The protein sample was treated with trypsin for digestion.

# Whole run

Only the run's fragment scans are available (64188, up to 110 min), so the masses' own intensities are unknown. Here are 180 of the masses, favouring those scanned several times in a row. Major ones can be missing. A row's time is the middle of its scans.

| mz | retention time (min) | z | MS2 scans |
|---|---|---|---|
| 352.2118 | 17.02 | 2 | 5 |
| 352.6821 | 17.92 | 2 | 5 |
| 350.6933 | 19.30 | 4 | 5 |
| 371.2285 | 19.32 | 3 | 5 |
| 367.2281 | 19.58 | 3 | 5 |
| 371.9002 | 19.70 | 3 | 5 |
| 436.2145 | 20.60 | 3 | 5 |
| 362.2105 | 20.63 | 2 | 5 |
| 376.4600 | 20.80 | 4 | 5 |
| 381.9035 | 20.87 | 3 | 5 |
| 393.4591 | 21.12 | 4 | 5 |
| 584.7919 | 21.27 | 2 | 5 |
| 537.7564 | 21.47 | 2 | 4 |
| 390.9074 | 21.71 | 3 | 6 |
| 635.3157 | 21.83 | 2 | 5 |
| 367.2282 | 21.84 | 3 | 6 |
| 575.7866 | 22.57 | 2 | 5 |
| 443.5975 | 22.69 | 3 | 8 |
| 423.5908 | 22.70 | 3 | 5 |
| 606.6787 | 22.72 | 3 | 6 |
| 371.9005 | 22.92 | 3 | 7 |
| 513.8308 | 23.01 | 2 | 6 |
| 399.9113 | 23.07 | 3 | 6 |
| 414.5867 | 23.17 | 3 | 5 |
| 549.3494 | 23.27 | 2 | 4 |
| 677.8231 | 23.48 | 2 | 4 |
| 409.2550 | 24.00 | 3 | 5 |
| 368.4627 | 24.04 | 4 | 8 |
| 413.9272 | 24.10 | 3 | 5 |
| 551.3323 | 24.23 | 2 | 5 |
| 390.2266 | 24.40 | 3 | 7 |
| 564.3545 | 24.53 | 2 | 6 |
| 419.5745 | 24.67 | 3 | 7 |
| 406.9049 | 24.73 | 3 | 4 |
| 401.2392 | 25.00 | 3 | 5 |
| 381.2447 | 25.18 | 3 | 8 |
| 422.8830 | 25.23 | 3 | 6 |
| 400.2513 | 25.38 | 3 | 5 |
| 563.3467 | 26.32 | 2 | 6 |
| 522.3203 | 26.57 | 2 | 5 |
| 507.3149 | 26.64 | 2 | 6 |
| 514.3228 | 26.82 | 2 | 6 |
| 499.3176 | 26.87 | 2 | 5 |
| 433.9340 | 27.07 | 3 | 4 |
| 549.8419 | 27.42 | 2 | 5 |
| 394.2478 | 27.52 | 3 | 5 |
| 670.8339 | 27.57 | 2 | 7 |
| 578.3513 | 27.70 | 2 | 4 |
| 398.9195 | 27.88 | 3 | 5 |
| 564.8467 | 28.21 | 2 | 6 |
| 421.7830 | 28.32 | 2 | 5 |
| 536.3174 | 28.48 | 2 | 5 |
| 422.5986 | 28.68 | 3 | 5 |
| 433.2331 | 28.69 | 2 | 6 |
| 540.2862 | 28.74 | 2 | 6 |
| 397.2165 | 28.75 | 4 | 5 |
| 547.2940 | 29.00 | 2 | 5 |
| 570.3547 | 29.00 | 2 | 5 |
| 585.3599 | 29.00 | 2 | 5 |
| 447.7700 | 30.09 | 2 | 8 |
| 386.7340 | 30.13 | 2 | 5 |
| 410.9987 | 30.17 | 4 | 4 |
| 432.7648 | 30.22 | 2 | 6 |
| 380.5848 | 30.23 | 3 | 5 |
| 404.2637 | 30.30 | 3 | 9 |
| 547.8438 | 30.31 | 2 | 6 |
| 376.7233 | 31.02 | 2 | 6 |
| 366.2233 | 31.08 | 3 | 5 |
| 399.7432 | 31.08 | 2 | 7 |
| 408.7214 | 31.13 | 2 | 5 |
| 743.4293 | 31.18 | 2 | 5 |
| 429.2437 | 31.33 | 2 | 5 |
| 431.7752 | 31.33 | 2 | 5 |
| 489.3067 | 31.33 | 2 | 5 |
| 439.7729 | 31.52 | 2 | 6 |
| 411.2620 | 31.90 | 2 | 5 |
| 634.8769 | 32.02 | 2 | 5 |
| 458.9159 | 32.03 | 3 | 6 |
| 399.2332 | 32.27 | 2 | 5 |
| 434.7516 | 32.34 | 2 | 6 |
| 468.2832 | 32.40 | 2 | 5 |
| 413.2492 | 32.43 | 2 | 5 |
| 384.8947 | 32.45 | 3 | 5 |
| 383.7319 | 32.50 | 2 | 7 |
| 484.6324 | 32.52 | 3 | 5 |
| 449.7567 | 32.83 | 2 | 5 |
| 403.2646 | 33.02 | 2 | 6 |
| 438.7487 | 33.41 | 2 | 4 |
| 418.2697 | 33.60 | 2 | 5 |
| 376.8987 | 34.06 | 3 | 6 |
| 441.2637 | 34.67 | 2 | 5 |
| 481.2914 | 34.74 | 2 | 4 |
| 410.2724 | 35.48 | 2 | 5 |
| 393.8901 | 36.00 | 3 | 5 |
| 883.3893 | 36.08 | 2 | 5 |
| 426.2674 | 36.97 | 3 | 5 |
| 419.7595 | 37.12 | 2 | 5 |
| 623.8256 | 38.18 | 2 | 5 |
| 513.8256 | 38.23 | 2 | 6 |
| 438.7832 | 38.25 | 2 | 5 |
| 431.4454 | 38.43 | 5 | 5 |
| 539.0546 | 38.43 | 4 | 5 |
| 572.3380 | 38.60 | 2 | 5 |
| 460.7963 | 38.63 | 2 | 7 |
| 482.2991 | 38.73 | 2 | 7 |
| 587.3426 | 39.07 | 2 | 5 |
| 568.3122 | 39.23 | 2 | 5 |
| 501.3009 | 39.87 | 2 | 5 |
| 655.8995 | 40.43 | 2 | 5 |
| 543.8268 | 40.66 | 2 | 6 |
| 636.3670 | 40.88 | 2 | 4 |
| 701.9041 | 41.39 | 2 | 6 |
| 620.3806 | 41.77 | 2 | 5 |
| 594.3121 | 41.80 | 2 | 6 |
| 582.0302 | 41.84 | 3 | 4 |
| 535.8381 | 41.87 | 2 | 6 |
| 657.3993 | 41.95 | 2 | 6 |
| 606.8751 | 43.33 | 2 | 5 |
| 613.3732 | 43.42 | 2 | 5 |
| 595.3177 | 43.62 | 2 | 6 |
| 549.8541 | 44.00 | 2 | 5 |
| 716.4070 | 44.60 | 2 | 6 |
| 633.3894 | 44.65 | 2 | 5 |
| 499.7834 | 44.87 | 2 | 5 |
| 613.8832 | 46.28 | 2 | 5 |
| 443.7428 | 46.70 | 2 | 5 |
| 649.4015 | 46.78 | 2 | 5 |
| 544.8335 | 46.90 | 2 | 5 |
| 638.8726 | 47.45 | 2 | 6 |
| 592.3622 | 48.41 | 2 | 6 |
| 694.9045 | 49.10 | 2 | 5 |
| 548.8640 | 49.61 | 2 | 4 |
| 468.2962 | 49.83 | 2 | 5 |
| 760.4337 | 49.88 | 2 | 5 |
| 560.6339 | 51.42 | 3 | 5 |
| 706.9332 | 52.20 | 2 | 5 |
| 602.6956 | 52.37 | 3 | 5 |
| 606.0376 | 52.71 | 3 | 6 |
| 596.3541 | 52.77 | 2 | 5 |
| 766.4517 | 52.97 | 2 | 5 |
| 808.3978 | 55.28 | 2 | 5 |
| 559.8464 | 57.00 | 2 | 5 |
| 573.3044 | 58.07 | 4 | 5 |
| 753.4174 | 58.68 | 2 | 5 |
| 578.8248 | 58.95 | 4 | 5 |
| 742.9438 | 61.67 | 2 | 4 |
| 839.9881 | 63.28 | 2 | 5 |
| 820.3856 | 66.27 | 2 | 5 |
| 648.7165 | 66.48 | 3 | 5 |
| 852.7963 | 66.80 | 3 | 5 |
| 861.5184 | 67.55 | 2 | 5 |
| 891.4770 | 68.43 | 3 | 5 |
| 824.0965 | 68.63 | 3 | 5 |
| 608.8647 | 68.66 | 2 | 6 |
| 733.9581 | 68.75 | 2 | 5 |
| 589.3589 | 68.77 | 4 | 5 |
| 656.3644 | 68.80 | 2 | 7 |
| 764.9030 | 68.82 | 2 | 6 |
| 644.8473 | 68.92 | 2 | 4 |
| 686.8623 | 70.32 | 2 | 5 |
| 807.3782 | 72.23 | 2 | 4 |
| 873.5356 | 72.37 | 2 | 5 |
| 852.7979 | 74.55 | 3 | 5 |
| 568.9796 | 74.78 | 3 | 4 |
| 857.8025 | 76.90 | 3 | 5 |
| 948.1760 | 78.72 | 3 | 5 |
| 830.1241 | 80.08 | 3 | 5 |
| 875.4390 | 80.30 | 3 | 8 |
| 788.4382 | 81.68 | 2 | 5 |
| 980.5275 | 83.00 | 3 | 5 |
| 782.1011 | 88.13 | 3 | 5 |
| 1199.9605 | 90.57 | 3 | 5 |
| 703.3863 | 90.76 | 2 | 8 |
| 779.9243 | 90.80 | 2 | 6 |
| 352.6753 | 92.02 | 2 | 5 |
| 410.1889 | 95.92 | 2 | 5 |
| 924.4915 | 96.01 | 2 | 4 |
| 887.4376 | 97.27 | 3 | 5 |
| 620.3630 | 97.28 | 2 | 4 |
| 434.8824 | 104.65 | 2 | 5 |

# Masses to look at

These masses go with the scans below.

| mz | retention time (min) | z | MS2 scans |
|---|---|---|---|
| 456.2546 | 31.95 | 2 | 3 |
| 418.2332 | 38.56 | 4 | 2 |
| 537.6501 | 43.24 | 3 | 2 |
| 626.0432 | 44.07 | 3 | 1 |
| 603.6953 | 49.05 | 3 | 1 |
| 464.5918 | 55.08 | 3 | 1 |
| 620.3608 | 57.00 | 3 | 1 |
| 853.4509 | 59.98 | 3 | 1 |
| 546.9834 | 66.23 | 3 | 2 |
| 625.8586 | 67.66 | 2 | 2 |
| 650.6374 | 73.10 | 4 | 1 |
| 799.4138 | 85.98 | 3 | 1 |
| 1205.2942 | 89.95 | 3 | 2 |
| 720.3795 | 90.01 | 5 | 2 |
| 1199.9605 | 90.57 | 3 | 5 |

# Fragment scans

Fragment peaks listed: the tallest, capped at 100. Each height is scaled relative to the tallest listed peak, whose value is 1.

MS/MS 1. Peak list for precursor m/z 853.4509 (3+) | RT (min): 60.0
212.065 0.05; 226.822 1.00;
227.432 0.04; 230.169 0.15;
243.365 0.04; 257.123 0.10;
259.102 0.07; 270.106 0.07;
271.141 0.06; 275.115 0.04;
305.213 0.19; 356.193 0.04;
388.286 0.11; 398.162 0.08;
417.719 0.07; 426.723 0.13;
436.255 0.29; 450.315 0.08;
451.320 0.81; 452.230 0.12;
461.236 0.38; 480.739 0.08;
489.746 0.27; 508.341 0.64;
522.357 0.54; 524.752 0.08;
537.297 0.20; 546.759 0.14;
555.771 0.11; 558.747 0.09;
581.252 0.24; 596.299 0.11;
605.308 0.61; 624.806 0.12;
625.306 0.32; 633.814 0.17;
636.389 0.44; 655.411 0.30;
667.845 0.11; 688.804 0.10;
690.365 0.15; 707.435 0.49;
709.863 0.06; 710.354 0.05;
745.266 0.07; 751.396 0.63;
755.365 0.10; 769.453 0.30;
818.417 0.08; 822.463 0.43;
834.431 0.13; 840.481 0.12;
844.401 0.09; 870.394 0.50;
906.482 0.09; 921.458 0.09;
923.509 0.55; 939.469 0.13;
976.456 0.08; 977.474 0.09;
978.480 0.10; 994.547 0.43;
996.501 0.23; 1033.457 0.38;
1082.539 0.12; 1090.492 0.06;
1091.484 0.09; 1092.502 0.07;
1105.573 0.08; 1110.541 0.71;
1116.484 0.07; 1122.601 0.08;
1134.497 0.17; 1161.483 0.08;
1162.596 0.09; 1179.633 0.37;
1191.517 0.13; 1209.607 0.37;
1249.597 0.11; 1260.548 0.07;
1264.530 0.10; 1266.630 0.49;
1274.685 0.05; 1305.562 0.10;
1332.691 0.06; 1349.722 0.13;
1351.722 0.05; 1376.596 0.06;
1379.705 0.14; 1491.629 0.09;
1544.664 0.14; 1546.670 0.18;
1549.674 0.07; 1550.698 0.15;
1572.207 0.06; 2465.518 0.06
Assigned peaks: y1 (451.320), y2 (522.357), y4 (707.435), y5 (822.463), y6 (923.509), y7 (994.547), y8 (1122.601), y9 (1179.633), y11 (1349.722), b1 (436.255), b2 (537.297), b4 (751.396), b6 (939.469), b7 (996.501), b8 (1110.541), b9 (1209.607), b10 (1266.630), b11 (1379.705), y6-NH3 (906.482), y8-NH3 (1105.573), y9-NH3 (1162.596), y10-H2O (1274.685), y11-NH3 (1332.691), b5-H2O (834.431), b6-H2O (921.458), b7-H2O (978.480), b10-NH3 (1249.597), a8 (1082.539), a11 (1351.722), int(GQA) (257.123), int(SGN) (259.102), int(GNV) (271.141), int(GIGQ) (356.193), intact tag (305.213)
Sequences that fit:
- [+304.2071]-MTVDTSGNVGIGQATDANAK[+304.2071]: near certain, 99%

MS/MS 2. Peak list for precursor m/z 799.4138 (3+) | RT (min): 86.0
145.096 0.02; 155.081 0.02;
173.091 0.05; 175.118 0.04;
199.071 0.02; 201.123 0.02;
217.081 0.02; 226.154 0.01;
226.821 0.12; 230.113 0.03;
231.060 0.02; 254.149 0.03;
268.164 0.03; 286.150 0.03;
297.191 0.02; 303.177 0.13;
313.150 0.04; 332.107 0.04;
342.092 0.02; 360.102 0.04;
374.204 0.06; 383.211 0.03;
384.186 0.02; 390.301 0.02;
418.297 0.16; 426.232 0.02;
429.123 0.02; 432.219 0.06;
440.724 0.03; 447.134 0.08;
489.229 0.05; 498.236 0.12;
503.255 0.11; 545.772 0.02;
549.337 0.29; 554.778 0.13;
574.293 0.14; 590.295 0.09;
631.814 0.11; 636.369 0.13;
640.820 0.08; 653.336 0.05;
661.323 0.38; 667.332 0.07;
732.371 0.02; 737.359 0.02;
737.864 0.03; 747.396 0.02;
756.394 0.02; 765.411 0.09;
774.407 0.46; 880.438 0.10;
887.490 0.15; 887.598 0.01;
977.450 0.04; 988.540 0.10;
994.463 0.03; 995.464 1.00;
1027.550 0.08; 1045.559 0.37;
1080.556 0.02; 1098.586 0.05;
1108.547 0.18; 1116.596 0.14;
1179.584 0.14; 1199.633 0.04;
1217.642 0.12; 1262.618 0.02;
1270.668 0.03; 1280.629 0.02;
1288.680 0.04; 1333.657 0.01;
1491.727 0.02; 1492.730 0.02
Assigned peaks: y1 (175.118), y2 (303.177), y3 (432.219), y4 (503.255), y5 (574.293), y6 (661.323), y7 (774.407), y8 (887.490), y9 (988.540), y10 (1045.559), y11 (1116.596), y12 (1217.642), y13 (1288.680), b1 (418.297), b2 (549.337), b3 (636.369), b4 (765.411), b5 (880.438), b6 (995.464), b7 (1108.547), b8 (1179.584), b9 (1280.629), y2-NH3 (286.150), y7-H2O (756.394), y10-H2O (1027.550), y11-H2O (1098.586), y12-H2O (1199.633), y13-H2O (1270.668), b4-H2O (747.396), b6-H2O (977.450), b9-H2O (1262.618), b10-H2O (1333.657), b12-H2O (1491.727), a1 (390.301), a7 (1080.556), int(AT-CO) (145.096), int(AT-H2O) (155.081), int(AT) (173.091), int(SE-H2O) (199.071), int(LS) (201.123), int(SE) (217.081), int(TAG) (230.113), int(DD) (231.060), int(SED) (332.107), int(EDD-H2O) (342.092), int(EDD) (360.102), int(SEDD) (447.134), b12-H2O 13C (1492.730)
Sequences that fit:
- [+304.2071]-LMSEDDLATAGTILSAAEQR: near certain, 99%

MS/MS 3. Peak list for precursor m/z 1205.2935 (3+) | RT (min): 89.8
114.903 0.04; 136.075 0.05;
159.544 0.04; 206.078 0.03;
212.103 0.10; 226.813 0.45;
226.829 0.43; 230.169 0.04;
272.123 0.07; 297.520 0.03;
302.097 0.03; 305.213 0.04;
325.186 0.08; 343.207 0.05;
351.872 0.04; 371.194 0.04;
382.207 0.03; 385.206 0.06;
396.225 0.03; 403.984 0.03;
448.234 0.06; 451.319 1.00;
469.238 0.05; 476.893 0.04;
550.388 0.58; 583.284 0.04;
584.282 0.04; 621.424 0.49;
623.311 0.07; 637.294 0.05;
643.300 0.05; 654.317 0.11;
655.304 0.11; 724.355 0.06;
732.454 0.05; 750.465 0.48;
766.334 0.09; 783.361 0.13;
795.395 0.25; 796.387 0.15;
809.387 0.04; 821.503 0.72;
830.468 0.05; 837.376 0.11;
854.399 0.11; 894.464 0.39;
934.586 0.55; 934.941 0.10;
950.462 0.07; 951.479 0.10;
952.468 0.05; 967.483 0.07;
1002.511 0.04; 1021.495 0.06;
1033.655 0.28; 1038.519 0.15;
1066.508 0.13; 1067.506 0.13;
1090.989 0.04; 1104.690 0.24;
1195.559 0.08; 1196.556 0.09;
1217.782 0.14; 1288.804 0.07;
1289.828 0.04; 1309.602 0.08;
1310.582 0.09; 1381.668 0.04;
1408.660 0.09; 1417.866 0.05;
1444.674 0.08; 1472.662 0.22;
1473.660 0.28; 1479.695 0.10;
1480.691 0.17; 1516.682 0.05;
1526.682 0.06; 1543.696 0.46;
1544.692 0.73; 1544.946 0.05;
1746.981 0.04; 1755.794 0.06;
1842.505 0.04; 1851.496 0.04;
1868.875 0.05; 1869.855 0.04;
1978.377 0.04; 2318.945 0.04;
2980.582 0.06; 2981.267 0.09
Assigned peaks: y1 (451.319), y2 (550.388), y3 (621.424), y4 (750.465), y5 (821.503), y6 (934.586), y7 (1033.655), y8 (1104.690), y9 (1217.782), y10 (1288.804), y11 (1417.866), y15 (1746.981), b3 (623.311), b4 (724.355), b5 (795.395), b6 (894.464), b7 (951.479), b8 (1066.508), b9 (1195.559), b11 (1309.602), b12 (1472.662), b13 (1543.696), y4-H2O (732.454), b6-CH4SO (830.468), b8-CH4SO (1002.511), b12-CH4SO (1408.660), b13-CH4SO (1479.695), b13-NH3 (1526.682), a8 (1038.519), a12 (1444.674), int(PN) (212.103), int(VGD) (272.123), int(GDE) (302.097), int(PNL) (325.186), int(AEAV) (371.194), int(PNLG) (382.207), int(AEAL) (385.206), int(APNL) (396.225), int(PNLGS) (469.238), int(PNLGSN) (583.284), imm. Y (136.075), intact tag (305.213), b8 13C (1067.506), b9 13C (1196.556), b12 13C (1473.660), b13-CH4SO 13C (1480.691), b13 13C (1544.692)
Sequences that fit:
- [+304.2071]-GM[+15.9949]NTAVGDEGGYAPNLGSNAEALAVIAEAVK[+304.2071]: near certain, 99%

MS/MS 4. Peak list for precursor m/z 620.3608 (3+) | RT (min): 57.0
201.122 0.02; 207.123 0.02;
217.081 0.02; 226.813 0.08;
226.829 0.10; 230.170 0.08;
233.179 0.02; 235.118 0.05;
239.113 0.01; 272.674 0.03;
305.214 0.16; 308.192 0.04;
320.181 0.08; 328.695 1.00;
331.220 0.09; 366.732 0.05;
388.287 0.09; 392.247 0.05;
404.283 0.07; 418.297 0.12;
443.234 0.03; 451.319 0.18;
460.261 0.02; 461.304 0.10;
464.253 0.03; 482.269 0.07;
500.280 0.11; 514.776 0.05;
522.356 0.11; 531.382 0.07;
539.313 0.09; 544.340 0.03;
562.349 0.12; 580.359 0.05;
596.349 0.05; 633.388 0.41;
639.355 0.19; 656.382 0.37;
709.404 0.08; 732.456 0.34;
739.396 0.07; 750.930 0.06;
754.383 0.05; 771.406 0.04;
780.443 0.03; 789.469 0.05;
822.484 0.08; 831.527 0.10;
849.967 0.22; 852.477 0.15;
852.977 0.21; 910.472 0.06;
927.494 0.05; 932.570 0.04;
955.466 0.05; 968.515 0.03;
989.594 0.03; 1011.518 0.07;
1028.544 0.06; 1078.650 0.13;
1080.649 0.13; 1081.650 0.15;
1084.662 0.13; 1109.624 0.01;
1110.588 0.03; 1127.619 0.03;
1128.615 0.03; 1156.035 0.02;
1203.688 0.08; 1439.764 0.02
Assigned peaks: y2 (331.220), y3 (460.261), y5 (656.382), y5^2 (328.695), y6 (771.406), y8 (927.494), y8^2 (464.253), y9 (1028.544), y9^2 (514.776), y10 (1127.619), b1 (404.283), b2 (461.304), b3 (562.349), b4 (633.388), b5 (732.456), b6 (831.527), b7 (932.570), b8 (989.594), b10 (1203.688), y3-NH3 (443.234), y5-NH3 (639.355), y5-NH3^2 (320.181), y6-NH3 (754.383), y8-NH3 (910.472), y9-NH3 (1011.518), y10-NH3 (1110.588), b3-H2O (544.340), int(VT) (201.122), int(PVER) (482.269), intact tag (305.214), y10 13C (1128.615)
Sequences that fit:
- [+304.2071]-VGTAVVTGVDPVERR: near certain, 99%

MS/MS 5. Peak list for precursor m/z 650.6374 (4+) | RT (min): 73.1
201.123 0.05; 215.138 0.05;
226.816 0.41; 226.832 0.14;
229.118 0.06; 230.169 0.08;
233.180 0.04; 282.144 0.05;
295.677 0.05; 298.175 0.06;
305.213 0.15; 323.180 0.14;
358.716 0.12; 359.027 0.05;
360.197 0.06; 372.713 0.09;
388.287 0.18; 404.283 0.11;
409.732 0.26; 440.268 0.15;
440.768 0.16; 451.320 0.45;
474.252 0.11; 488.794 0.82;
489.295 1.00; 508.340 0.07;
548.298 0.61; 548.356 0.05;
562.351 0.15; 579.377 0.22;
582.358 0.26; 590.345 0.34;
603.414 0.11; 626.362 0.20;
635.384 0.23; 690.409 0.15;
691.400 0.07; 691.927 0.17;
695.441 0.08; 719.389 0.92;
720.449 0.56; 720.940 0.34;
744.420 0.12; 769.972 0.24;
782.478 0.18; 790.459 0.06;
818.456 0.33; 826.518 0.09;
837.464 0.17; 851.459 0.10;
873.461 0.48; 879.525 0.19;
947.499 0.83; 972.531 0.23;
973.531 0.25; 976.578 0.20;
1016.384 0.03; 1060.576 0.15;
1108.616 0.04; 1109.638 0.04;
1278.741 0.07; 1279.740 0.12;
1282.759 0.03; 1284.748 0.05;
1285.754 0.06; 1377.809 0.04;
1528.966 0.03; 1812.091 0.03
Assigned peaks: no assignments
Sequences that fit: none found
Several fragments fit a peptide of similar m/z: [+304.2071]-ENPVEVPPSLMK[+304.2071]/3 at m/z 650.04, with y1 (451.320), b2 (548.298), y2 (582.358), y3 (695.441), b4 (744.420), y4 (782.478), b5 (873.461), y5 (879.525), b6 (972.531), y6 (976.578)

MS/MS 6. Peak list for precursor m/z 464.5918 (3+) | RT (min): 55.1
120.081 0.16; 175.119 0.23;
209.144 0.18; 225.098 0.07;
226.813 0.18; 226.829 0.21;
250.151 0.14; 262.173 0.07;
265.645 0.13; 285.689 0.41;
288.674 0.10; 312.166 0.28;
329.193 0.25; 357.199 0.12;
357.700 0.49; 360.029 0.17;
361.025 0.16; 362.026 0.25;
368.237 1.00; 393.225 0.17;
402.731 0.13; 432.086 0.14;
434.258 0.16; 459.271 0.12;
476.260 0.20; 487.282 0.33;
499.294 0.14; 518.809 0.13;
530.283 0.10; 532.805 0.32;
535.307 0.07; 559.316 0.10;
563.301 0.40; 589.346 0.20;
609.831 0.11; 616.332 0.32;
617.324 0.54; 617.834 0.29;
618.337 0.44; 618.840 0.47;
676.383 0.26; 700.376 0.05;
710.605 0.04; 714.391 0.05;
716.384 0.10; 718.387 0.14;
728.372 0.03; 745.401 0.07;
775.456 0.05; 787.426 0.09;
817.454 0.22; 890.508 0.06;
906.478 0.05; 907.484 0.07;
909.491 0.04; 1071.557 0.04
Assigned peaks: y1 (175.119), y3 (393.225), y4 (530.283), y4^2 (265.645), y6 (716.384), b1 (434.258), b2 (563.301), b3 (676.383), b4 (775.456), a2 (535.307), imm. F (120.081)
Sequences that fit:
- [+304.2071]-EELVSHFAR: near certain, 99%

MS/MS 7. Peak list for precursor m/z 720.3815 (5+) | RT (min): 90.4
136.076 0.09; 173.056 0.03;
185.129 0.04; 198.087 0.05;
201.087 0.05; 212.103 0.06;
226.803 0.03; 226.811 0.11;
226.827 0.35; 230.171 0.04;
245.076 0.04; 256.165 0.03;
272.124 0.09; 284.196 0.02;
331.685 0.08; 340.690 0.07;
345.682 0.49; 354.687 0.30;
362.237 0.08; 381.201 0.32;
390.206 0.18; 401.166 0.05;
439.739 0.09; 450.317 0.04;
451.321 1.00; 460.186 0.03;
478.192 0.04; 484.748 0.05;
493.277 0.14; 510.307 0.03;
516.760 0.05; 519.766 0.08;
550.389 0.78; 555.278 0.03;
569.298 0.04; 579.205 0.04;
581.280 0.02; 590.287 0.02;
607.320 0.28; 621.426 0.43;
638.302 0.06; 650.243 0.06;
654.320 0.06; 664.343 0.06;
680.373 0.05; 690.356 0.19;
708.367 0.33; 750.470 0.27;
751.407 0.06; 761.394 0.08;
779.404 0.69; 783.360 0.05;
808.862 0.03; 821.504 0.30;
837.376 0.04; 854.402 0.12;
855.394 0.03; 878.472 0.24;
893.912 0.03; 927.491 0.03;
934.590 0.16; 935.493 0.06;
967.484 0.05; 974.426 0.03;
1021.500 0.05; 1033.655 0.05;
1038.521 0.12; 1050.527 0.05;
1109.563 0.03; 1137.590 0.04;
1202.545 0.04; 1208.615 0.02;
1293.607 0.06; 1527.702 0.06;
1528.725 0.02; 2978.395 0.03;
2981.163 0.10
Compared with scan 3, the neutral mass is about 15.99 Da lighter. The peaks in common include scan 3's y1, y2, y3, y4, y5, y6 and y7. Shifted by that mass: scan 3's b3 to 607.320, b4 to 708.367, b5 to 779.404, b6 to 878.472, b7 to 935.493.
Assigned peaks: y1 (451.321), y2 (550.389), y3 (621.426), y4 (750.470), y5 (821.504), y6 (934.590), y7 (1033.655), b1 (362.237), b2 (493.277), b3 (607.320), b4 (708.367), b5 (779.404), b6 (878.472), b7 (935.493), b8 (1050.527), b11 (1293.607), b13 (1527.702), b3-NH3 (590.287), b4-H2O (690.356), b5-H2O (761.394), a4 (680.373), a5 (751.407), int(GD) (173.056), int(AL) (185.129), int(AE) (201.087), int(PN) (212.103), int(DE) (245.076), int(ALA) (256.165), int(VGD) (272.124), int(LAV) (284.196), int(VGDE) (401.166), imm. Y (136.076)
Sequences that fit:
- [+304.2071]-GMNTAVGDEGGYAPNLGSNAEALAVIAEAVK[+304.2071]: near certain, 99%

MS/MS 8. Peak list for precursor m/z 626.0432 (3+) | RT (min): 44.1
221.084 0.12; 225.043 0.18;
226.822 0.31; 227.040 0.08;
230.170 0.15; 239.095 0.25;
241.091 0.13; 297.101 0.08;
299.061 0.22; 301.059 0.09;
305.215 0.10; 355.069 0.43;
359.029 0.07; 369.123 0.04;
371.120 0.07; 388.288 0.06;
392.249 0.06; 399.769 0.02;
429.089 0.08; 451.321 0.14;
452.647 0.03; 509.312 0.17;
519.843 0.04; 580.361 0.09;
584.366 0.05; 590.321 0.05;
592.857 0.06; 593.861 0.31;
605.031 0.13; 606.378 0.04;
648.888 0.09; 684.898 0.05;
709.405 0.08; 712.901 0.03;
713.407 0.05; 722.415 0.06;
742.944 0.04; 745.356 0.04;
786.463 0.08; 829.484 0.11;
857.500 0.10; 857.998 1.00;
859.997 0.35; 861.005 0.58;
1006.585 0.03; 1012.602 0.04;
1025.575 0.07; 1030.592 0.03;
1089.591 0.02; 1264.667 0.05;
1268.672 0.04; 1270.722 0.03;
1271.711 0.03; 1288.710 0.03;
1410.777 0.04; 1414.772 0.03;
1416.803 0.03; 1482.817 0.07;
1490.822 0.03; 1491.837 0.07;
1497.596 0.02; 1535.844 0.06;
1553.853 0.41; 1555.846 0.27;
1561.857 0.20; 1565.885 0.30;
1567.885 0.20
Assigned peaks: y1 (451.321), y2 (580.361), y3 (709.405), y7^2 (742.944), b1 (392.249), b3 (606.378), b4^2 (519.843), b5^2 (584.366), b6^2 (648.888), b7^2 (713.407), intact tag (305.215)
Sequences that fit:
- [+304.2071]-STLK[+304.2071]EEEK[+304.2071]: very likely, 90%

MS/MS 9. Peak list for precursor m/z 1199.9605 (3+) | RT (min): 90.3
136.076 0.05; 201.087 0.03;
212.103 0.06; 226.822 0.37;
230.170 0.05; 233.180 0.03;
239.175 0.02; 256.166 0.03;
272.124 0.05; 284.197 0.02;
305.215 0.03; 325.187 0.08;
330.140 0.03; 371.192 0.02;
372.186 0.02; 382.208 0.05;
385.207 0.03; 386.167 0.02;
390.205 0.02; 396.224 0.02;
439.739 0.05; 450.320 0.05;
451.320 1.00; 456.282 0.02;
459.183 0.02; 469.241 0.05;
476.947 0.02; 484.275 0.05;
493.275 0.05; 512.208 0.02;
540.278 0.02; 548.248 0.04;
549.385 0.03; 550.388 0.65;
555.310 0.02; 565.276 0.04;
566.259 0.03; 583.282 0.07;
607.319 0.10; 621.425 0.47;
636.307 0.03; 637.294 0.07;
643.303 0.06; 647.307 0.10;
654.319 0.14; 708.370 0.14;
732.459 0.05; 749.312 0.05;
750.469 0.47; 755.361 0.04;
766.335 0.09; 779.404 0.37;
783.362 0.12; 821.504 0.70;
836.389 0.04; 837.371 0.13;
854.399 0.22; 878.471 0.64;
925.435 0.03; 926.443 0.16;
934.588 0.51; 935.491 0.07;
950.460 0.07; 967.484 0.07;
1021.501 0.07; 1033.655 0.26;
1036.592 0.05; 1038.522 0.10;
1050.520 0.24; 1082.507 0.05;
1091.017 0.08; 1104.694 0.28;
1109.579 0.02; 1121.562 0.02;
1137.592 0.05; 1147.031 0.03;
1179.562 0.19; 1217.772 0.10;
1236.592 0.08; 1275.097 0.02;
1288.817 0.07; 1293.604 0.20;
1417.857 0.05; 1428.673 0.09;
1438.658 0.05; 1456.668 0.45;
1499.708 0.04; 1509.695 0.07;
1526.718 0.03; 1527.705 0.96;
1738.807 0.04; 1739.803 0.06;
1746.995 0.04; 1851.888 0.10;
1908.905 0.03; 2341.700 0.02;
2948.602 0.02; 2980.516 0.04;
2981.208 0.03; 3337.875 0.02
The same neutral mass as scan 7, in a different charge state and at about the same time. The peaks in common include scan 7's b13, y1, y2, y3, y4, y5, y6 and y7.
Assigned peaks: y1 (451.320), y2 (550.388), y3 (621.425), y4 (750.469), y5 (821.504), y6 (934.588), y7 (1033.655), y8 (1104.694), y9 (1217.772), y10 (1288.817), y11 (1417.857), y15 (1746.995), b2 (493.275), b3 (607.319), b4 (708.370), b5 (779.404), b6 (878.471), b7 (935.491), b8 (1050.520), b9 (1179.562), b10 (1236.592), b11 (1293.604), b12 (1456.668), b13 (1527.705), b15 (1738.807), b16 (1851.888), b17 (1908.905), y4-H2O (732.459), b12-H2O (1438.658), b13-H2O (1509.695), a12 (1428.673), a13 (1499.708), int(AE) (201.087), int(PN) (212.103), int(ALA) (256.166), int(VGD) (272.124), int(LAV) (284.197), int(PNL) (325.187), int(GSNA) (330.140), int(AEAV) (371.192), int(NLGS) (372.186), int(PNLG) (382.208), int(AEAL) (385.207), int(NAEA) (386.167), int(APNL) (396.224), int(PNLGS) (469.241), int(PNLGSN) (583.282), imm. Y (136.076), intact tag (305.215), b15 13C (1739.803)
Sequences that fit:
- [+304.2071]-GMNTAVGDEGGYAPNLGSNAEALAVIAEAVK[+304.2071]: near certain, 99%

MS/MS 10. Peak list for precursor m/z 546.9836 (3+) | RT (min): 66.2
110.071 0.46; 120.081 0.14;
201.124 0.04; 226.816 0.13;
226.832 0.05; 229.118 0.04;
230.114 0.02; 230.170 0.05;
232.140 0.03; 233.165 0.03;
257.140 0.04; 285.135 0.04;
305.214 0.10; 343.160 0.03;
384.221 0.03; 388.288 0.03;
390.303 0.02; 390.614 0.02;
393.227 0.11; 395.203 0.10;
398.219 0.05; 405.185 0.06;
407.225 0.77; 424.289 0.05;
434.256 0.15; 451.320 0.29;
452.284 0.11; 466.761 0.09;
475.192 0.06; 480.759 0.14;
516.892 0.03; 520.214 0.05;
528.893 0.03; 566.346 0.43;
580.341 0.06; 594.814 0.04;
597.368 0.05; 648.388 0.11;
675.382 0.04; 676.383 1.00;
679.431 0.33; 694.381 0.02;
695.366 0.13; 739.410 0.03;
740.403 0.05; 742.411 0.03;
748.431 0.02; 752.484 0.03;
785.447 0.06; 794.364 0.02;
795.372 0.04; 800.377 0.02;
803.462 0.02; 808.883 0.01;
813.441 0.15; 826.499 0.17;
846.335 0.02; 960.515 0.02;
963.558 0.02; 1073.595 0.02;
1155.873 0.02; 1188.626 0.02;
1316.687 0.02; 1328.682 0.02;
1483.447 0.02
Assigned peaks: y1 (451.320), y2 (566.346), y3 (679.431), y4 (826.499), y5 (963.558), b1 (434.256), b3 (676.383), b4 (813.441), b4^2 (407.225), b5 (960.515), b5^2 (480.759), b6 (1073.595), b7 (1188.626), b7^2 (594.814), b4-H2O^2 (398.219), a3 (648.388), a4 (785.447), int(ID-CO) (201.124), int(ID) (229.118), int(HF-CO) (257.140), int(HF) (285.135), imm. H (110.071), imm. F (120.081), intact tag (305.214)
Sequences that fit:
- [+304.2071]-ELEHFIDK[+304.2071]: near certain, 99%

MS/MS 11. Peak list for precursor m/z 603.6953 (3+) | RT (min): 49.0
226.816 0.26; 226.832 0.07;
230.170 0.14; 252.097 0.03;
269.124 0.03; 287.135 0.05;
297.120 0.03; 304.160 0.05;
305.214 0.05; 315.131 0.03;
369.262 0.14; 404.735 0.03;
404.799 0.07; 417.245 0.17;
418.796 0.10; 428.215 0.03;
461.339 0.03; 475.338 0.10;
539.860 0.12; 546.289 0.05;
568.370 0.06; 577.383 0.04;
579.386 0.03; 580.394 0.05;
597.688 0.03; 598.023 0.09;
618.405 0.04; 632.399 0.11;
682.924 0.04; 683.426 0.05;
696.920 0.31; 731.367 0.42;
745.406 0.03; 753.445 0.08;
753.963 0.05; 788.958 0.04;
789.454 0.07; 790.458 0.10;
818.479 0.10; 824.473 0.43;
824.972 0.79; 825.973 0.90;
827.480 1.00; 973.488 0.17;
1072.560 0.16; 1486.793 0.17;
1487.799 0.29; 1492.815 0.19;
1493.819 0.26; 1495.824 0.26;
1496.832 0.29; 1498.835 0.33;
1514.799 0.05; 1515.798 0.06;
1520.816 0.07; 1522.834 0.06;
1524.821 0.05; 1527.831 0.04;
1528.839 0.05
Assigned peaks: y2 (304.160), y3 (417.245), y4 (546.289), y6 (731.367), y8 (973.488), y9 (1072.560), b1^2 (369.262), b2^2 (418.796), b3^2 (475.338), b4^2 (539.860), b5^2 (568.370), b6^2 (632.399), b7^2 (696.920), y2-NH3 (287.135), precursor-H2O^3 (597.688), precursor-NH3^3 (598.023), int(EGQ-H2O) (297.120), int(EGQ) (315.131), int(LEGQ) (428.215), intact tag (305.214)
Sequences that fit:
- [+304.2071]-K[+304.2071]VLEGQEIER: near certain, 99%

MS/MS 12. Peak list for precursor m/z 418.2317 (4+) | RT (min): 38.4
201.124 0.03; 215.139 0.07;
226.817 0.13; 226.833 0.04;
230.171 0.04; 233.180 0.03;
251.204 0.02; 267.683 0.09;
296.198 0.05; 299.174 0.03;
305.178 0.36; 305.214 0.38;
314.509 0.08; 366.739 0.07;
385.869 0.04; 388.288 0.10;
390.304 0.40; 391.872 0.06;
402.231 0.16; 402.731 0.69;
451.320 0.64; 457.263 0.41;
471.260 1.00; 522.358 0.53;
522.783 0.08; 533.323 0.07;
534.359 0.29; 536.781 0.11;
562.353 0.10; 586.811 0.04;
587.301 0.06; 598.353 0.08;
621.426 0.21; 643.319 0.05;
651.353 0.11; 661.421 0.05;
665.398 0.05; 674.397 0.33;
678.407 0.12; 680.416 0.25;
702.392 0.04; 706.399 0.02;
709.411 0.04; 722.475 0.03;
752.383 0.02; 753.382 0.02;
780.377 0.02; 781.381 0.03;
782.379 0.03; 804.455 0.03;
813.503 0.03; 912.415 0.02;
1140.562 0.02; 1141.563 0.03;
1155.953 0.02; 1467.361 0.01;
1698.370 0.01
Assigned peaks: y1 (451.320), y2 (598.353), b2 (533.323), b4 (804.455), b4^2 (402.731), b5^2 (471.260), b5^3 (314.509), b6^2 (536.781), y2-CH4SO (534.359), y3-CH4SO (665.398), a1 (390.304), precursor-CH4SO^4 (402.231), intact tag (305.214)
Sequences that fit:
- [+304.2071]-IDRDHMM[+15.9949]K[+304.2071]: very likely, 90%

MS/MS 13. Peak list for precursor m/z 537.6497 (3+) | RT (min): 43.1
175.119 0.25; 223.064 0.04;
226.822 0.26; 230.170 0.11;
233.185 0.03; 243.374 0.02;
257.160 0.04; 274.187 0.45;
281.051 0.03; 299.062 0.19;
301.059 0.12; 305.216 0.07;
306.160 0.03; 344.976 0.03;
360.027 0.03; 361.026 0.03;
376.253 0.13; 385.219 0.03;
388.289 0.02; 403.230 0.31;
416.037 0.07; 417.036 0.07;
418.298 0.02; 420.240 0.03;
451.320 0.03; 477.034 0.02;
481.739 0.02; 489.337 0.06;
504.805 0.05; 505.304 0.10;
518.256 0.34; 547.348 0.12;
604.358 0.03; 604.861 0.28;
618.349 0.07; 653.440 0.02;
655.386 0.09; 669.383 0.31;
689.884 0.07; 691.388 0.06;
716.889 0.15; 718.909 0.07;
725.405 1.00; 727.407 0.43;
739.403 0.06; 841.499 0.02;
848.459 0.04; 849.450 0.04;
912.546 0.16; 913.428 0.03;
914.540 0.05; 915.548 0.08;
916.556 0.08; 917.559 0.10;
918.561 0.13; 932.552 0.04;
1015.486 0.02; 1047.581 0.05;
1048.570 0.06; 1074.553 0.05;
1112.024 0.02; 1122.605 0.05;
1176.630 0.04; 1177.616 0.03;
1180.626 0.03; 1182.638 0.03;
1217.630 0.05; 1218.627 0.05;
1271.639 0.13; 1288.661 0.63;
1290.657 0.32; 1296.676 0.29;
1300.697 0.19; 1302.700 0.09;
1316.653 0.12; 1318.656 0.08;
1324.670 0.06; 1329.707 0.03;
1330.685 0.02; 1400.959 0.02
Assigned peaks: y1 (175.119), y2 (274.187), y3 (403.230), y4 (518.256), y7 (1122.605), y8^2 (618.349), b1 (376.253), b2 (489.337), b5^2 (547.348), b6^2 (604.861), b7^2 (669.383), b8^2 (718.909), y2-NH3 (257.160), y3-H2O (385.219), y6-H2O (1047.581), y6-NH3 (1048.570), intact tag (305.216)
Sequences that fit:
- [+304.2071]-ALGK[+304.2071]DDEVR: near certain, 99%

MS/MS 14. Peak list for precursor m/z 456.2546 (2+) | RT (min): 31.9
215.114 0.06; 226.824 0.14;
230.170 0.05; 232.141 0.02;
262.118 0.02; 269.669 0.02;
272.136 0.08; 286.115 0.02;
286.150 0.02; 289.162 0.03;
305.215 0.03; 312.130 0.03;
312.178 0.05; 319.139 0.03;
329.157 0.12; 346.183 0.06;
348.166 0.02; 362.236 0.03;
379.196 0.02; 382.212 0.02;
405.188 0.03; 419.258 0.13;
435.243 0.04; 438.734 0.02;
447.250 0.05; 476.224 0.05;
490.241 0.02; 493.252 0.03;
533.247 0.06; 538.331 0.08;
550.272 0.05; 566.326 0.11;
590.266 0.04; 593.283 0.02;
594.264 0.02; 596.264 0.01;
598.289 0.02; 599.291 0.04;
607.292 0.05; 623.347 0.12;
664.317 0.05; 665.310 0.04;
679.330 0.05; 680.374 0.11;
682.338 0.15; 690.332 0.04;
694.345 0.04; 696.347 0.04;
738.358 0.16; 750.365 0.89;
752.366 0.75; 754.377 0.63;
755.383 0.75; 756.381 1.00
Assigned peaks: y2 (232.141), y3 (289.162), y4 (346.183), y5 (493.252), y6 (550.272), b1 (362.236), b2 (419.258), b3 (566.326), b4 (623.347), b5 (680.374), y2-NH3 (215.114), y3-NH3 (272.136), y4-NH3 (329.157), y5-NH3 (476.224), y6-NH3 (533.247), a3 (538.331), precursor-H2O^2 (447.250), intact tag (305.215)
Sequences that fit:
- [+304.2071]-GGFGGGR: likely, 75%

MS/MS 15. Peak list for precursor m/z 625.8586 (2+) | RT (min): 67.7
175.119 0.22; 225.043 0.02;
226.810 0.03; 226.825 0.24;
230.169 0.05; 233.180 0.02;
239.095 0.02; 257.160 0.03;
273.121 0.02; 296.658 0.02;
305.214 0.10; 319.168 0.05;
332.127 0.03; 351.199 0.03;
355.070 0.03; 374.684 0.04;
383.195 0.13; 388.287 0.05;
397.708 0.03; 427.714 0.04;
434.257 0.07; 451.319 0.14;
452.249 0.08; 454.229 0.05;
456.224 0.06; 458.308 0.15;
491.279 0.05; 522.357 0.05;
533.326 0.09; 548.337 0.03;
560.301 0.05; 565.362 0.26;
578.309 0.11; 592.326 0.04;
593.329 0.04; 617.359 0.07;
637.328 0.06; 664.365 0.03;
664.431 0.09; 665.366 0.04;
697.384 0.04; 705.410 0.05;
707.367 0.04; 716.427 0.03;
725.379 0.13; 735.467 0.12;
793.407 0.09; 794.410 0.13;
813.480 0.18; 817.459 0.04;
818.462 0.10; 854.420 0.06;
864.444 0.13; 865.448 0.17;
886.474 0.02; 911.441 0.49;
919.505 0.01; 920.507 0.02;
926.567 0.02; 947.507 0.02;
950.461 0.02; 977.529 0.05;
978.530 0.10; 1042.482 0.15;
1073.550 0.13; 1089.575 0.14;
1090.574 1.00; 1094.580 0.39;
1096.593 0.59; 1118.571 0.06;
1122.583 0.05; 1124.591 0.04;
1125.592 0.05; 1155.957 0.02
Assigned peaks: y1 (175.119), y4 (458.308), y7 (817.459), b1 (434.257), b2 (533.326), b3 (664.365), b4 (793.407), b5 (864.444), b6 (977.529), y2-NH3 (257.160), intact tag (305.214)
Sequences that fit:
- [+304.2071]-EVMEALVR: very likely, 90%

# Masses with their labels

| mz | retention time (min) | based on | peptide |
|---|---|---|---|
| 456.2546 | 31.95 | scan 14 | [+304.2071]-GGFGGGR (uncertain) |
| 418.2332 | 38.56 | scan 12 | [+304.2071]-IDRDHMM[+15.9949]K[+304.2071] |
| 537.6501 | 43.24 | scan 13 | [+304.2071]-ALGK[+304.2071]DDEVR |
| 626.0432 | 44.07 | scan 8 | [+304.2071]-STLK[+304.2071]EEEK[+304.2071] |
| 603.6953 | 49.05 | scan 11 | [+304.2071]-K[+304.2071]VLEGQEIER |
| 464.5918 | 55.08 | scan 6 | [+304.2071]-EELVSHFAR |
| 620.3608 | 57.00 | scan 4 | [+304.2071]-VGTAVVTGVDPVERR |
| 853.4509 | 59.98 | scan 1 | [+304.2071]-MTVDTSGNVGIGQATDANAK[+304.2071] |
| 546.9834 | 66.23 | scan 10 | [+304.2071]-ELEHFIDK[+304.2071] |
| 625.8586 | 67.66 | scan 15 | [+304.2071]-EVMEALVR |
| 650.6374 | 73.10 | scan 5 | unlabelled |
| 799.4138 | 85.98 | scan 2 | [+304.2071]-LMSEDDLATAGTILSAAEQR |
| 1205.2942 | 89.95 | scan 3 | [+304.2071]-GM[+15.9949]NTAVGDEGGYAPNLGSNAEALAVIAEAVK[+304.2071] |
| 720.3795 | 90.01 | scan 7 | [+304.2071]-GMNTAVGDEGGYAPNLGSNAEALAVIAEAVK[+304.2071] |
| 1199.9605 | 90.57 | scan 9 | [+304.2071]-GMNTAVGDEGGYAPNLGSNAEALAVIAEAVK[+304.2071] |